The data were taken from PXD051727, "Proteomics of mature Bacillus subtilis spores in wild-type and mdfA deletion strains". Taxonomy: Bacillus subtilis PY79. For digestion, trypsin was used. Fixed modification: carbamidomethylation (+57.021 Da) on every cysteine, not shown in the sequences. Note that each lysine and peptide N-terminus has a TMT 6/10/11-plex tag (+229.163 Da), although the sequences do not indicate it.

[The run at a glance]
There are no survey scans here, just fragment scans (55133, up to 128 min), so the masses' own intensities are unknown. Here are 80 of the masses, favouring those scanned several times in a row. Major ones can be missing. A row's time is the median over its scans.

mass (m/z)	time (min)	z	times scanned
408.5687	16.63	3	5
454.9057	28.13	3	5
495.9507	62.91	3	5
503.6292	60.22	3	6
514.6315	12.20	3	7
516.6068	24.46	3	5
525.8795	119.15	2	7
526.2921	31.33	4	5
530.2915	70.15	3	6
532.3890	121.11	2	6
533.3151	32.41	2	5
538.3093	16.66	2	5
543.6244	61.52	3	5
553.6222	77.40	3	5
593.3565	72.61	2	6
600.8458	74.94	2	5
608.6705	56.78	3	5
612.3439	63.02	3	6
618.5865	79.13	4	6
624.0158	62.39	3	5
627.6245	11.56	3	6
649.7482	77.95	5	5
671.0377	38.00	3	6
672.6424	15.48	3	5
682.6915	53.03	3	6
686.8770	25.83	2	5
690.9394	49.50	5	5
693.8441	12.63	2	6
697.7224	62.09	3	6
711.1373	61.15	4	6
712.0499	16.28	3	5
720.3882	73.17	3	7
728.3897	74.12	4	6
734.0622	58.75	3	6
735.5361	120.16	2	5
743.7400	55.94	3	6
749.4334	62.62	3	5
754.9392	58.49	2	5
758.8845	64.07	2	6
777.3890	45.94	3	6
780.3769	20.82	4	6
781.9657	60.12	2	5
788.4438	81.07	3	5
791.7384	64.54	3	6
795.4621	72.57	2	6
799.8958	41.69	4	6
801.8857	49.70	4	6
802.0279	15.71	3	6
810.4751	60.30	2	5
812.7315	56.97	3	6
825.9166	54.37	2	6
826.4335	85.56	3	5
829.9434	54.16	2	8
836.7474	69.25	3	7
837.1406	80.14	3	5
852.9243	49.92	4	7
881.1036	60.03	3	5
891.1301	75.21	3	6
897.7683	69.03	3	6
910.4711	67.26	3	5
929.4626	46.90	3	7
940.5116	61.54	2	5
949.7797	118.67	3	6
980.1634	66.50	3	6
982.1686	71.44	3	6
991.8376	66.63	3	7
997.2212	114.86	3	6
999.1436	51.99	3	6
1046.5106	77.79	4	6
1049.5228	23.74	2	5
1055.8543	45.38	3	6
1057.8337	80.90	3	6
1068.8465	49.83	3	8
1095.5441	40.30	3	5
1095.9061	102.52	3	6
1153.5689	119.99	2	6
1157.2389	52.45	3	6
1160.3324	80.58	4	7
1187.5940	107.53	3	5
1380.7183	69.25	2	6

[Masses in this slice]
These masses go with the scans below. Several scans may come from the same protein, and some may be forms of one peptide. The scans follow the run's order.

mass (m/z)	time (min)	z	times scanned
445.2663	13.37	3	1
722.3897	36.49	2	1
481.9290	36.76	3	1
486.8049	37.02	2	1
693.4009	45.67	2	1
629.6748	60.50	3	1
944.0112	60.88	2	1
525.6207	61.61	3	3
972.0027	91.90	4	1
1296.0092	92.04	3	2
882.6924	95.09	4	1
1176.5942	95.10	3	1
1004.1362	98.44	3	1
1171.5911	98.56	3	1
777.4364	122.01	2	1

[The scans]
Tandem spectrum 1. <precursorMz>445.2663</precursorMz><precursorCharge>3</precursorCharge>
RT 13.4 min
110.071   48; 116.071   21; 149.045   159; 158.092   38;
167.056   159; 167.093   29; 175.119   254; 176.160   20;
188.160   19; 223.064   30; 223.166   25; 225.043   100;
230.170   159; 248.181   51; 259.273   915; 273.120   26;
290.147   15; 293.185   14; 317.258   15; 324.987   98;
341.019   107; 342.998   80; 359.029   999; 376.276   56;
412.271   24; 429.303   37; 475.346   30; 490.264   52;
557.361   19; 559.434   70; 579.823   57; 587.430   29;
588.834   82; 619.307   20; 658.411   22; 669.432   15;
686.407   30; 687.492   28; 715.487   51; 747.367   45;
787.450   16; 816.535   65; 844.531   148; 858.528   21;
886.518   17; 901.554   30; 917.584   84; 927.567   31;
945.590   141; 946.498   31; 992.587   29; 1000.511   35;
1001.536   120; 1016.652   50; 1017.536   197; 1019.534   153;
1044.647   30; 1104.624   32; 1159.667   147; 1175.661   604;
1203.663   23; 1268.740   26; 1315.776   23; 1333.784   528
Peptide matches:
#1 KQETVDR | firm
Protein: Uncharacterized oxidoreductase YvrD (yvrD, O34782)
Peak annotations: 158.092 is y1-NH3, 175.119 is y1, 230.170 is intact tag, 273.120 is y2-NH3, 290.147 is y2, 490.264 is y4, 559.434 is a1, 587.430 is b1, 619.307 is y5, 687.492 is a2, 715.487 is b2, 747.367 is y6, 816.535 is a3, 844.531 is b3, 927.567 is b4-H2O, 1016.652 is a5, 1044.647 is b5, 1159.667 is b6, 1333.784 is prec

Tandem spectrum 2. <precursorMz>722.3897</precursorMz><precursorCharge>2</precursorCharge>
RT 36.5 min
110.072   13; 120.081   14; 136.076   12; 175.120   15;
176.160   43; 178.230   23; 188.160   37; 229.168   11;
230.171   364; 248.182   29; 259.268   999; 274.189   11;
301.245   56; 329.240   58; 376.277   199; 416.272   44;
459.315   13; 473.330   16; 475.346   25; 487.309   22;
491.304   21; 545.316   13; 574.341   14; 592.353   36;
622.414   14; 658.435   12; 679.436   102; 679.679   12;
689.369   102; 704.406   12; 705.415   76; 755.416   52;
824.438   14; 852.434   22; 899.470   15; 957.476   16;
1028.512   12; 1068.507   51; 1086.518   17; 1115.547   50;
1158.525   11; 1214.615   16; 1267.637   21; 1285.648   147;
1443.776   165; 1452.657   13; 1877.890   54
Peptide matches:
#1 VSASDYTDK | firm
Protein: NADPH dehydrogenase (namA, P54550)
Peak annotations: 136.076 is imm. Y, 230.171 is intact tag, 301.245 is a1, 329.240 is b1, 376.277 is y1, 416.272 is b2, 459.315 is a3, 487.309 is b3, 491.304 is y2, 574.341 is b4, 592.353 is y3, 689.369 is b5, 755.416 is y4, 824.438 is a6, 852.434 is b6, 957.476 is y6, 1028.512 is y7, 1068.507 is b8, 1115.547 is y8, 1443.776 is prec

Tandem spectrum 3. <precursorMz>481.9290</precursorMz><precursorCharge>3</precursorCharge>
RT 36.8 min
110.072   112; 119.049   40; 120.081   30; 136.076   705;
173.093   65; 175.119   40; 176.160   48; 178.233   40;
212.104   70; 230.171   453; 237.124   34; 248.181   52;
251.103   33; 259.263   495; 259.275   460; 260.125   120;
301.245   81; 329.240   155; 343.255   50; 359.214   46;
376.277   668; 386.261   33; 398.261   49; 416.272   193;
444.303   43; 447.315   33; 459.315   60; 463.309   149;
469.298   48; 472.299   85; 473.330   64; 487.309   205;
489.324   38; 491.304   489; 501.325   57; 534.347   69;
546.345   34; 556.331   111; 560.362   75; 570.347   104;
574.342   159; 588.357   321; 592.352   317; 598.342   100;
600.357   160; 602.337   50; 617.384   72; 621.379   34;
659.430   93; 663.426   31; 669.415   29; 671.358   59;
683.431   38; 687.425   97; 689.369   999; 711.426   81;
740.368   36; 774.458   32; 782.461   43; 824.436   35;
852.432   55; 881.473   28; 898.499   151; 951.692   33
The same neutral mass as scan 2, at another charge and at about the same time. Shared peaks include scan 2's b2, b3, b4, b5, b6, y1, y2 and y3.
Peptide matches:
#1 VSASDYTDK | firm
Protein: NADPH dehydrogenase (namA, P54550)
Peak annotations: 136.076 is imm. Y, 230.171 is intact tag, 301.245 is a1, 329.240 is b1, 376.277 is y1, 398.261 is b2-H2O, 416.272 is b2, 459.315 is a3, 469.298 is b3-H2O, 487.309 is b3, 491.304 is y2, 546.345 is a4, 556.331 is b4-H2O, 574.342 is b4, 592.352 is y3, 671.358 is b5-H2O, 689.369 is b5, 824.436 is a6, 852.432 is b6

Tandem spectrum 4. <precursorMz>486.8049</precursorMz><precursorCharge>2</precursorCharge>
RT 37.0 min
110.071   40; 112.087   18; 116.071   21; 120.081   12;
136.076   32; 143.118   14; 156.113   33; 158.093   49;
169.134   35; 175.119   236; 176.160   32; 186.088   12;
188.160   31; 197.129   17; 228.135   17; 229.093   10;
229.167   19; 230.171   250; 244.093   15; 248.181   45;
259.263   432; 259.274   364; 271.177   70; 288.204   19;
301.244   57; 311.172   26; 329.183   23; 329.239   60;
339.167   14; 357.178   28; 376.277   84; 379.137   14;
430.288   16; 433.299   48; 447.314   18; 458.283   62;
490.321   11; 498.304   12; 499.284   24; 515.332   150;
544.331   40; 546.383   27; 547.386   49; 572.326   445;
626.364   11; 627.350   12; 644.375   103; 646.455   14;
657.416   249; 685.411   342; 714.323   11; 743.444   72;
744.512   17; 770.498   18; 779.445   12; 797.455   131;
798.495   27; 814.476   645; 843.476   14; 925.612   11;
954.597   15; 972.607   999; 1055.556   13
Peptide matches:
#1 VEGGIIR | good
Protein: Uncharacterized oxidoreductase YvrD (yvrD, O34782)
Peak annotations: 112.087 is imm. R-NH3, 158.093 is y1-NH3, 175.119 is y1, 228.135 is internal GGI, 230.171 is intact tag, 244.093 is internal EGG, 271.177 is y2-NH3, 288.204 is y2, 301.244 is a1, 329.239 is b1, 357.178 is internal EGGI, 430.288 is a2, 458.283 is b2, 498.304 is y5-NH3, 515.332 is y5, 544.331 is a4, 572.326 is b4, 626.364 is y6-H2O, 627.350 is y6-NH3, 644.375 is y6, 657.416 is a5, 685.411 is b5, 770.498 is a6, 798.495 is b6, 972.607 is prec

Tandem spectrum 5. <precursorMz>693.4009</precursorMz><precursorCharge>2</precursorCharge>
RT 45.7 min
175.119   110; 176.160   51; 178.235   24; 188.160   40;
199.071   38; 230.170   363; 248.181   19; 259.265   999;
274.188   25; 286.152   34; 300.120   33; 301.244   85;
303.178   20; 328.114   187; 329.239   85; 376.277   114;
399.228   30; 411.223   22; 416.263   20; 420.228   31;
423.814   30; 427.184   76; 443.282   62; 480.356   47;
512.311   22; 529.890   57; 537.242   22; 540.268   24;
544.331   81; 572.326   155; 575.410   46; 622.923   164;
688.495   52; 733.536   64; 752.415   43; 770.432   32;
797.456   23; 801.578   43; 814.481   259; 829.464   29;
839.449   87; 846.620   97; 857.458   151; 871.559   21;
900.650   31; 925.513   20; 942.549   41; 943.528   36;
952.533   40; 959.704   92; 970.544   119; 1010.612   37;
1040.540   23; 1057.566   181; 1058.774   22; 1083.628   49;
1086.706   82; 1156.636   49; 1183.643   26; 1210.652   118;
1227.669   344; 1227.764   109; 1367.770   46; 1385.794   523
Peptide matches:
#1 VNEPTSLIQR | firm
Protein: Uncharacterized oxidoreductase YvrD (yvrD, O34782)
Peak annotations: 175.119 is y1, 230.170 is intact tag, 286.152 is y2-NH3, 301.244 is a1, 303.178 is y2, 329.239 is b1, 399.228 is internal PTSL, 416.263 is y3, 443.282 is b2, 512.311 is internal PTSLI, 544.331 is a3, 572.326 is b3, 752.415 is b5-H2O, 770.432 is b5, 797.456 is y7-NH3, 814.481 is y7, 829.464 is a6, 839.449 is b6-H2O, 857.458 is b6, 925.513 is y8-H2O, 942.549 is a7, 943.528 is y8, 952.533 is b7-H2O, 970.544 is b7, 1040.540 is y9-NH3, 1057.566 is y9, 1083.628 is b8, 1385.794 is prec

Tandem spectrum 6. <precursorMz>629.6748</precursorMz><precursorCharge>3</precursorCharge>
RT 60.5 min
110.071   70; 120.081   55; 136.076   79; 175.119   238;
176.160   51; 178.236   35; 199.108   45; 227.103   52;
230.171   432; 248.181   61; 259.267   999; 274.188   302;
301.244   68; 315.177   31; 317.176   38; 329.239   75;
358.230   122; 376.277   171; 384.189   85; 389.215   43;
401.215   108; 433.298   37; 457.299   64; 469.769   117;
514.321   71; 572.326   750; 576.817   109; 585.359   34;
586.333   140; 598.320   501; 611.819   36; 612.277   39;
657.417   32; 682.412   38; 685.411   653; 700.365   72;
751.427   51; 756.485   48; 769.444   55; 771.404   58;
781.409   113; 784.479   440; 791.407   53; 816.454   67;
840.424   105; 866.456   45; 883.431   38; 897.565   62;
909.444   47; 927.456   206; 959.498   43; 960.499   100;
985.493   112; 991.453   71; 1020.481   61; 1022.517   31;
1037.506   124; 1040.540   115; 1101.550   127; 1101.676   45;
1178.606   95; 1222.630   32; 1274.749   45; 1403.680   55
Peptide matches:
#1 QLNTEIPAPVQYER | tentative
Protein: NADPH dehydrogenase (namA, P54550), if the peptide is right
Peak annotations: 136.076 is imm. Y, 175.119 is y1, 230.171 is intact tag, 358.230 is b1, 585.359 is b3, 791.407 is y6, 959.498 is y8
Probable second peptide in the scan: QVDLVLSGM(ox)TPTPER/3 at m/z 630.01, with 401.215 is y3, 457.299 is b2, 572.326 is b3, 685.411 is b4, 700.365 is y6, 784.479 is b5, 897.565 is b6, 991.453 is y9

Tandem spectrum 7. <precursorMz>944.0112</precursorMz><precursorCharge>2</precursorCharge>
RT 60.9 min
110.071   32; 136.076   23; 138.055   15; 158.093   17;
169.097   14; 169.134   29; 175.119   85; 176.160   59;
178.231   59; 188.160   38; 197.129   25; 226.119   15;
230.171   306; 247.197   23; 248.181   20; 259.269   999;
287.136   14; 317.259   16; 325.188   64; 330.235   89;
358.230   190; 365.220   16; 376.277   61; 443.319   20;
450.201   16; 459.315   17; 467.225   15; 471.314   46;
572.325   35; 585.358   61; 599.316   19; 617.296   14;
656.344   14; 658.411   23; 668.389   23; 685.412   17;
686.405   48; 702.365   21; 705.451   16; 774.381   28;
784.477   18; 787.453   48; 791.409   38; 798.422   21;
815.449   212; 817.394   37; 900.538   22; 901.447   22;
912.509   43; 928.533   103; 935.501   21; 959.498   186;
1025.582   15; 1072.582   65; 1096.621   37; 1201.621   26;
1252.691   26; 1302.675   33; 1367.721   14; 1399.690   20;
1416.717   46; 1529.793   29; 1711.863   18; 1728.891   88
Peptide matches:
#1 QLNTEIPAPVQYER | firm
Protein: NADPH dehydrogenase (namA, P54550)
Peak annotations: 136.076 is imm. Y, 158.093 is y1-NH3, 175.119 is y1, 230.171 is intact tag, 287.136 is y2-NH3, 325.188 is internal PVQ, 330.235 is a1, 358.230 is b1, 365.220 is internal PAPV, 443.319 is a2, 450.201 is y3-NH3, 467.225 is y3, 471.314 is b2, 585.358 is b3, 617.296 is internal PVQYE, 656.344 is internal PAPVQY, 658.411 is a4, 668.389 is b4-H2O, 686.405 is b4, 774.381 is y6-NH3, 787.453 is a5, 791.409 is y6, 798.422 is b5-NH3, 815.449 is b5, 900.538 is a6, 928.533 is b6, 935.501 is prec-NH3++, 959.498 is y8, 1025.582 is b7, 1072.582 is y9, 1096.621 is b8, 1201.621 is y10, 1302.675 is y11, 1399.690 is y12-NH3, 1416.717 is y12, 1529.793 is y13

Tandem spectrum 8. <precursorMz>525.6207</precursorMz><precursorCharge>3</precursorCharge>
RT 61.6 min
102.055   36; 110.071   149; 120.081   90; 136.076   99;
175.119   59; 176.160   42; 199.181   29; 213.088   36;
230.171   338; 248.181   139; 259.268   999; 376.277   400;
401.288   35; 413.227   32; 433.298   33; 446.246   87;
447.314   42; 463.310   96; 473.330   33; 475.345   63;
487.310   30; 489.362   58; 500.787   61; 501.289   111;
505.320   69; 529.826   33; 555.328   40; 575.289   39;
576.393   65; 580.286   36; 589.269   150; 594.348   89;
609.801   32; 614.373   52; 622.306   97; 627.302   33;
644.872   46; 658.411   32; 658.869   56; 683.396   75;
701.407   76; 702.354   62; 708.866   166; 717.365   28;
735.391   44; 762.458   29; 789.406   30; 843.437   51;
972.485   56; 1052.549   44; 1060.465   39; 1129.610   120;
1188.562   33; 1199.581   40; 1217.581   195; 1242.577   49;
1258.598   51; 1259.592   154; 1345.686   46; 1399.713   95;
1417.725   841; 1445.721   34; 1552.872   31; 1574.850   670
Peptide matches: unassigned

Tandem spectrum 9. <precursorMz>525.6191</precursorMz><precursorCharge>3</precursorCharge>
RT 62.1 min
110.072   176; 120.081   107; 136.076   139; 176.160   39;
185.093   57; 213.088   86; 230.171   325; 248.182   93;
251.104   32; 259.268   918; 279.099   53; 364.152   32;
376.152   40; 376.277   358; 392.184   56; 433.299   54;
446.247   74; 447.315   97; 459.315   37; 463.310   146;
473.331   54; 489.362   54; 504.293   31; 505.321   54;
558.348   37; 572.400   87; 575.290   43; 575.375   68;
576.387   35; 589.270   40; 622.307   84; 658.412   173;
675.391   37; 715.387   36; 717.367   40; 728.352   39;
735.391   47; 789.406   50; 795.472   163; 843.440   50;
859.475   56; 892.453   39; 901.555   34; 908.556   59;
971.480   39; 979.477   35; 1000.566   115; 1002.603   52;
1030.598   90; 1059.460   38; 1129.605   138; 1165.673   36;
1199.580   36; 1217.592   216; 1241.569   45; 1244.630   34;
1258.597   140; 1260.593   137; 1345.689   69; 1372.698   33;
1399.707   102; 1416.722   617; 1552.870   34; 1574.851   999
Peptide matches:
#1 TDEAAAFIEK with a sodium ion in place of a proton (+21.982 Da) (unlocalised) | speculative
Protein: Uncharacterized oxidoreductase YvrD (yvrD, O34782), if the peptide is right
Peak annotations: 120.081 is imm. F, 230.171 is intact tag, 376.277 is y1, 446.247 is b2, 575.290 is b3, 717.367 is b5, 1000.566 is y7, 1129.605 is y8, 1199.580 is b9, 1244.630 is y9, 1574.851 is prec

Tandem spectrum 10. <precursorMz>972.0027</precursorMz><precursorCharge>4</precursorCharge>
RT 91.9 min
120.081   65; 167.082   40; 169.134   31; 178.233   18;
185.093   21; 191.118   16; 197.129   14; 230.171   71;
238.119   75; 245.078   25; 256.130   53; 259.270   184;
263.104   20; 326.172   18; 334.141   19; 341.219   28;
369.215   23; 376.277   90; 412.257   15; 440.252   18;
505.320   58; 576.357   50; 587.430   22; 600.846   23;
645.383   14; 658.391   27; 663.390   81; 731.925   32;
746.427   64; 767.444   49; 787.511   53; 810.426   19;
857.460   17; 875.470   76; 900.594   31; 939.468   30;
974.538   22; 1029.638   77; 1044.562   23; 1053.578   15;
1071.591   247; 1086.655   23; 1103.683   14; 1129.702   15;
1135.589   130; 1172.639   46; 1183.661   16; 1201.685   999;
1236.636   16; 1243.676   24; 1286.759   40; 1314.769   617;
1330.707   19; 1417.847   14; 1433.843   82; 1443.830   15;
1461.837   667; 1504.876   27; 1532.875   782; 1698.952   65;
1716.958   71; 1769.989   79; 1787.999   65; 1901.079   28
Peptide matches:
#1 KAELEGDIFAPSAIAFDEQSATPVEM(ox)SAEK | good
Protein: NADPH dehydrogenase (namA, P54550)
Peak annotations: 120.081 is imm. F, 167.082 is internal PS-H2O, 169.134 is internal PV-CO, 185.093 is internal PS, 197.129 is internal PV, 230.171 is intact tag, 238.119 is internal APS-H2O, 245.078 is internal DE, 256.130 is internal APS, 263.104 is internal FD, 326.172 is internal PVE, 334.141 is internal AFD, 369.215 is internal PSAI, 376.277 is y1, 440.252 is internal PSAIA, 505.320 is y2, 576.357 is y3, 587.430 is b1, 645.383 is y4-H2O, 663.390 is y4, 746.427 is y5-CH4SO, 787.511 is b3, 810.426 is y5, 875.470 is y6-CH4SO, 900.594 is b4, 939.468 is y6, 974.538 is y7-CH4SO, 1029.638 is b5, 1071.591 is y8-CH4SO, 1086.655 is b6, 1135.589 is y8, 1172.639 is y9-CH4SO, 1201.685 is b7, 1236.636 is y9, 1243.676 is y10-CH4SO, 1314.769 is b8, 1330.707 is y11-CH4SO, 1433.843 is a9, 1443.830 is b9-H2O, 1461.837 is b9, 1504.876 is a10, 1532.875 is b10, 1698.952 is b12-H2O, 1716.958 is b12, 1769.989 is b13-H2O, 1787.999 is b13, 1901.079 is b14

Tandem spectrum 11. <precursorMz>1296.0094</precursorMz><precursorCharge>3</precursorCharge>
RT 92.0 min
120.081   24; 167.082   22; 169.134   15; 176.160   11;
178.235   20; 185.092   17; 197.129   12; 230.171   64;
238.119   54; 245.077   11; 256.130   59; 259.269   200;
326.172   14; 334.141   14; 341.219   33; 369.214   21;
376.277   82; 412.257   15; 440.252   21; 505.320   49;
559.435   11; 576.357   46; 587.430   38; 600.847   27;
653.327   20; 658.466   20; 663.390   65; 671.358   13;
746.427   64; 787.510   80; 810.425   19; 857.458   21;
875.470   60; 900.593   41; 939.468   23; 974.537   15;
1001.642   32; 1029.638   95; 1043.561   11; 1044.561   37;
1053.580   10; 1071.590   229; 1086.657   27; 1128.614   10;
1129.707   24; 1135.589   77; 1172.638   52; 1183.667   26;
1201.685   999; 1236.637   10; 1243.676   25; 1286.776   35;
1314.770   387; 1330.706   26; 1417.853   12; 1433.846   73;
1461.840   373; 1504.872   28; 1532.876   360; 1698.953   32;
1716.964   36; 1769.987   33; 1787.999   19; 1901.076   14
Peptide matches:
#1 KAELEGDIFAPSAIAFDEQSATPVEM(ox)SAEK via the M+1 peak | firm
Protein: NADPH dehydrogenase (namA, P54550)
Peak annotations: 120.081 is imm. F, 167.082 is internal PS-H2O, 169.134 is internal PV-CO, 185.092 is internal PS, 197.129 is internal PV, 230.171 is intact tag, 238.119 is internal APS-H2O, 245.077 is internal DE, 256.130 is internal APS, 326.172 is internal PVE, 334.141 is internal AFD, 369.214 is internal PSAI, 376.277 is y1, 440.252 is internal PSAIA, 505.320 is y2, 559.435 is a1, 576.357 is y3, 587.430 is b1, 658.466 is b2, 663.390 is y4, 746.427 is y5-CH4SO, 787.510 is b3, 810.425 is y5, 875.470 is y6-CH4SO, 900.593 is b4, 939.468 is y6, 974.537 is y7-CH4SO, 1001.642 is a5, 1029.638 is b5, 1071.590 is y8-CH4SO, 1086.657 is b6, 1135.589 is y8, 1172.638 is y9-CH4SO, 1183.667 is b7-H2O, 1201.685 is b7, 1236.637 is y9, 1243.676 is y10-CH4SO, 1286.776 is a8, 1314.770 is b8, 1330.706 is y11-CH4SO, 1433.846 is a9, 1461.840 is b9, 1504.872 is a10, 1532.876 is b10, 1698.953 is b12-H2O, 1716.964 is b12, 1769.987 is b13-H2O, 1787.999 is b13, 1901.076 is b14

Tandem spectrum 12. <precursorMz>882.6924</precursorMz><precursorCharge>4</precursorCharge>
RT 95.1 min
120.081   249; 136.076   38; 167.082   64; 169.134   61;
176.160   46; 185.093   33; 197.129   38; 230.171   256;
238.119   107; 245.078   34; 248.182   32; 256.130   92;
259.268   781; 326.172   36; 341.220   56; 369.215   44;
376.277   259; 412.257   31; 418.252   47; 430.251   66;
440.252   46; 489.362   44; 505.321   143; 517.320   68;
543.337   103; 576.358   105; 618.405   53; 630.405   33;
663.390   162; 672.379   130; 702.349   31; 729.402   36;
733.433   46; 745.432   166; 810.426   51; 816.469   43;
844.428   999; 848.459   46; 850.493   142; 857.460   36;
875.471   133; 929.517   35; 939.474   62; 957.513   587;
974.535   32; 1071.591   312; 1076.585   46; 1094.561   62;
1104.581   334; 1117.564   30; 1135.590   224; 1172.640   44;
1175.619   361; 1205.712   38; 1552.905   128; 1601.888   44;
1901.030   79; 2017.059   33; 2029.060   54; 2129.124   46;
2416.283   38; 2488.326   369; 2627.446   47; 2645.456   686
Compared with scan 10, the neutral mass is about 357.24 Da lighter. The peaks in common include scan 10's y1, y2, y3, y4, y5, y6 and y8. Shifted by that mass: that scan's b6 to 729.402 (b5 here), b7 to 844.428 (b6 here), b8 to 957.513 (b7 here), b9 to 1104.581 (b8 here), b10 to 1175.619 (b9 here).
Peptide matches:
#1 AELEGDIFAPSAIAFDEQSATPVEM(ox)SAEK | firm
Protein: NADPH dehydrogenase (namA, P54550)
Peak annotations: 120.081 is imm. F, 167.082 is internal PS-H2O, 169.134 is internal PV-CO, 185.093 is internal PS, 197.129 is internal PV, 230.171 is intact tag, 238.119 is internal APS-H2O, 245.078 is internal DE, 256.130 is internal APS, 326.172 is internal PVE, 369.215 is internal PSAI, 376.277 is y1, 430.251 is b2, 440.252 is internal PSAIA, 505.321 is y2, 543.337 is b3, 576.358 is y3, 663.390 is y4, 672.379 is b4, 729.402 is b5, 810.426 is y5, 844.428 is b6, 875.471 is y6-CH4SO, 929.517 is a7, 939.474 is y6, 957.513 is b7, 974.535 is y7-CH4SO, 1071.591 is y8-CH4SO, 1076.585 is a8, 1104.581 is b8, 1135.590 is y8, 1172.640 is y9-CH4SO, 1175.619 is b9

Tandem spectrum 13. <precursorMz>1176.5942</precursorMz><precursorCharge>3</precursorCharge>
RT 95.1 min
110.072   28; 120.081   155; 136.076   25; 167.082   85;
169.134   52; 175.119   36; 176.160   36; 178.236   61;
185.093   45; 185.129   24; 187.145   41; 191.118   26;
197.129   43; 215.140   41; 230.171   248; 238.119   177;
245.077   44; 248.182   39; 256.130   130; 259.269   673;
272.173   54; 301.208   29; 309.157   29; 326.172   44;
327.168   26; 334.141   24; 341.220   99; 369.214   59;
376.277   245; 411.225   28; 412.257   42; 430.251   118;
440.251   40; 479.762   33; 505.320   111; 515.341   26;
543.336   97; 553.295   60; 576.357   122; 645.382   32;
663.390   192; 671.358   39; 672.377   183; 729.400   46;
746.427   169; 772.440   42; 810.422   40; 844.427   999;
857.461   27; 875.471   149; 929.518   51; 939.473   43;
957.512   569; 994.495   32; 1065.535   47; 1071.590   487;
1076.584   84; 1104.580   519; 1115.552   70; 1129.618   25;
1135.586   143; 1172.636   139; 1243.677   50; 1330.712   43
Same neutral mass as scan 12, in a different charge state and at about the same time. The peaks in common include that scan's b8, y1, y2, y3, y4, y5, y6 and y8.
Peptide matches:
#1 AELEGDIFAPSAIAFDEQSATPVEM(ox)SAEK | firm
Protein: NADPH dehydrogenase (namA, P54550)
Peak annotations: 120.081 is imm. F, 167.082 is internal PS-H2O, 169.134 is internal PV-CO, 185.093 is internal PS, 185.129 is internal AI, 197.129 is internal PV, 230.171 is intact tag, 238.119 is internal APS-H2O, 245.077 is internal DE, 256.130 is internal APS, 301.208 is b1, 326.172 is internal PVE, 327.168 is internal APSA, 334.141 is internal AFD, 369.214 is internal PSAI, 376.277 is y1, 430.251 is b2, 440.251 is internal PSAIA, 505.320 is y2, 515.341 is a3, 543.336 is b3, 576.357 is y3, 645.382 is y4-H2O, 663.390 is y4, 672.377 is b4, 729.400 is b5, 746.427 is y5-CH4SO, 810.422 is y5, 844.427 is b6, 875.471 is y6-CH4SO, 929.518 is a7, 939.473 is y6, 957.512 is b7, 1071.590 is y8-CH4SO, 1076.584 is a8, 1104.580 is b8, 1135.586 is y8, 1172.636 is y9-CH4SO, 1243.677 is y10-CH4SO, 1330.712 is y11-CH4SO

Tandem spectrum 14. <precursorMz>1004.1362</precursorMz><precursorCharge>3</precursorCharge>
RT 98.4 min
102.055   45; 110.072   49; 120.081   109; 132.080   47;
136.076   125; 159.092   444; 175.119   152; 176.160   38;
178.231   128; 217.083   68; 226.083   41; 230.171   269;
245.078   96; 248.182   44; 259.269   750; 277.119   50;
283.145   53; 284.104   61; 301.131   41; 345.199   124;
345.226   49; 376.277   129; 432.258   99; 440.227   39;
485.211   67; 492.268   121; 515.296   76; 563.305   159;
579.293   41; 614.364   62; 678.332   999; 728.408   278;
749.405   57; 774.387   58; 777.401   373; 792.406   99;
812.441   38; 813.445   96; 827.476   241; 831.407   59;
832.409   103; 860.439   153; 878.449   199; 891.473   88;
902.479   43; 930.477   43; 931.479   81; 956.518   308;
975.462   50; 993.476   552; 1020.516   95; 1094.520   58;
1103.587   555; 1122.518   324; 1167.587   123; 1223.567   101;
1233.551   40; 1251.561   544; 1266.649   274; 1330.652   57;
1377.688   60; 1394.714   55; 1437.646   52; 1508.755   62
Peptide matches:
#1 DFADVTDEEWNQYFEVNVM(ox)SAVR via the M+1 peak | good
Protein: Uncharacterized oxidoreductase YvrD (yvrD, O34782)
Peak annotations: 102.055 is imm. E, 120.081 is imm. F, 136.076 is imm. Y, 159.092 is imm. W, 175.119 is y1, 217.083 is internal TD, 230.171 is intact tag, 245.078 is internal DE, 277.119 is internal FE, 301.131 is internal WN, 345.199 is b1, 345.226 is y3, 432.258 is y4, 492.268 is b2, 515.296 is y5-CH4SO, 563.305 is b3, 579.293 is y5, 614.364 is y6-CH4SO, 678.332 is b4, 728.408 is y7-CH4SO, 749.405 is a5, 777.401 is b5, 792.406 is y7, 827.476 is y8-CH4SO, 860.439 is b6-H2O, 878.449 is b6, 891.473 is y8, 956.518 is y9-CH4SO, 975.462 is b7-H2O, 993.476 is b7, 1020.516 is y9, 1094.520 is a8, 1103.587 is y10-CH4SO, 1122.518 is b8, 1167.587 is y10, 1223.567 is a9, 1233.551 is b9-H2O, 1251.561 is b9, 1266.649 is y11-CH4SO, 1330.652 is y11, 1394.714 is y12-CH4SO, 1437.646 is b10, 1508.755 is y13-CH4SO

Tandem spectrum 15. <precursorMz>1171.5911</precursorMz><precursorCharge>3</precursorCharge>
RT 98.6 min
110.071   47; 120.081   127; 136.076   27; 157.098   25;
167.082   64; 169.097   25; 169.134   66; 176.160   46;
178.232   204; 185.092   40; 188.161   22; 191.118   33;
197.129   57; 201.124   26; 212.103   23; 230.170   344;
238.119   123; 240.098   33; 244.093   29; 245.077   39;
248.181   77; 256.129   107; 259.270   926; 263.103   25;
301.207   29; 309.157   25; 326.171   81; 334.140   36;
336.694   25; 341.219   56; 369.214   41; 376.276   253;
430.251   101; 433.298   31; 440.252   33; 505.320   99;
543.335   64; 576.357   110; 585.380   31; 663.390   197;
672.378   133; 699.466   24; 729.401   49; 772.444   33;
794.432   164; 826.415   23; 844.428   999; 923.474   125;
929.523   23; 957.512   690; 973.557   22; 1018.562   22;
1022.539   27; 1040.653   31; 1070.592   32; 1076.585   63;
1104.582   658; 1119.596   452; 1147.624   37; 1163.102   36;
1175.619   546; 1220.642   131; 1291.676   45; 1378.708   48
Peptide matches:
#1 AELEGDIFAPSAIAFDEQSATPVEMSAEK via the M+1 peak | firm
Protein: NADPH dehydrogenase (namA, P54550)
Peak annotations: 120.081 is imm. F, 157.098 is internal PS-CO, 167.082 is internal PS-H2O, 169.097 is internal AP, 169.134 is internal PV-CO, 185.092 is internal PS, 197.129 is internal PV, 230.170 is intact tag, 238.119 is internal APS-H2O, 245.077 is internal DE, 256.129 is internal APS, 263.103 is internal FD, 301.207 is b1, 326.171 is internal PVE, 334.140 is internal AFD, 369.214 is internal PSAI, 376.276 is y1, 430.251 is b2, 440.252 is internal PSAIA, 505.320 is y2, 543.335 is b3, 576.357 is y3, 663.390 is y4, 672.378 is b4, 729.401 is b5, 794.432 is y5, 826.415 is b6-H2O, 844.428 is b6, 923.474 is y6, 929.523 is a7, 957.512 is b7, 1022.539 is y7, 1076.585 is a8, 1104.582 is b8, 1119.596 is y8, 1147.624 is a9, 1175.619 is b9, 1220.642 is y9, 1291.676 is y10, 1378.708 is y11

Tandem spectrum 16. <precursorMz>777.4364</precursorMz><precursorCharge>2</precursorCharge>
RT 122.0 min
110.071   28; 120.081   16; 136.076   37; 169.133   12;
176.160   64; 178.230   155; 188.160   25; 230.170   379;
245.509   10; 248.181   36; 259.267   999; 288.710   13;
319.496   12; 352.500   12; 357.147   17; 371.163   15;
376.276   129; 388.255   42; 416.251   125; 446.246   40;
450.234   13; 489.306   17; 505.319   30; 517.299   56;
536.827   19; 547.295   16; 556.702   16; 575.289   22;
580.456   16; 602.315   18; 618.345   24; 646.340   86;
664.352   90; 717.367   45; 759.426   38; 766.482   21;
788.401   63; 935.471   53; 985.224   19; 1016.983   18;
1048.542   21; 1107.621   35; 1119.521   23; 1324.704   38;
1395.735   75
Peptide matches:
#1 TDEAAAFIEK via the M+1 peak | firm
Protein: Uncharacterized oxidoreductase YvrD (yvrD, O34782)
Peak annotations: 120.081 is imm. F, 230.170 is intact tag, 376.276 is y1, 446.246 is b2, 505.319 is y2, 547.295 is a3, 575.289 is b3, 717.367 is b5, 788.401 is b6, 935.471 is b7, 1107.621 is y8

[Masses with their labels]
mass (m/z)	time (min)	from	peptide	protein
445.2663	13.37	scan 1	KQETVDR	yvrD
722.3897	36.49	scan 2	VSASDYTDK	namA
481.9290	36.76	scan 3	VSASDYTDK	namA
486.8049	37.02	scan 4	VEGGIIR	yvrD
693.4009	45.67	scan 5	VNEPTSLIQR	yvrD
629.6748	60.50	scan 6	QLNTEIPAPVQYER (uncertain)	namA, if the peptide is right
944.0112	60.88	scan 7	QLNTEIPAPVQYER	namA
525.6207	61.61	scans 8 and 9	TDEAAAFIEK + a sodium ion in place of a proton (+21.982 Da) (site open) (only a guess)	yvrD, if the peptide is right
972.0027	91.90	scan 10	KAELEGDIFAPSAIAFDEQSATPVEM(ox)SAEK	namA
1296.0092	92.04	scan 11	KAELEGDIFAPSAIAFDEQSATPVEM(ox)SAEK via the M+1 peak	namA
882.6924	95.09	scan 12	AELEGDIFAPSAIAFDEQSATPVEM(ox)SAEK	namA
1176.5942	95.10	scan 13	AELEGDIFAPSAIAFDEQSATPVEM(ox)SAEK	namA
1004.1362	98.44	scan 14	DFADVTDEEWNQYFEVNVM(ox)SAVR via the M+1 peak	yvrD
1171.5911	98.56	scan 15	AELEGDIFAPSAIAFDEQSATPVEMSAEK via the M+1 peak	namA
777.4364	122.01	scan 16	TDEAAAFIEK via the M+1 peak	yvrD

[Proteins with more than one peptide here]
- Scans 1, 4, 5, 14 and 16: 5 peptides of Uncharacterized oxidoreductase YvrD (yvrD, O34782). These scans cover residues 40-46, 67-76, 97-119, 217-226 and 255-261 of its 263 residues. Scan 9 may belong here too.
- Scans 2, 3, 7, 10, 11, 12, 13 and 15: 4 peptides of NADPH dehydrogenase (namA, P54550). These scans cover residues 109-138, 216-224 and 323-336 of its 338 residues. Scan 6 may belong here too.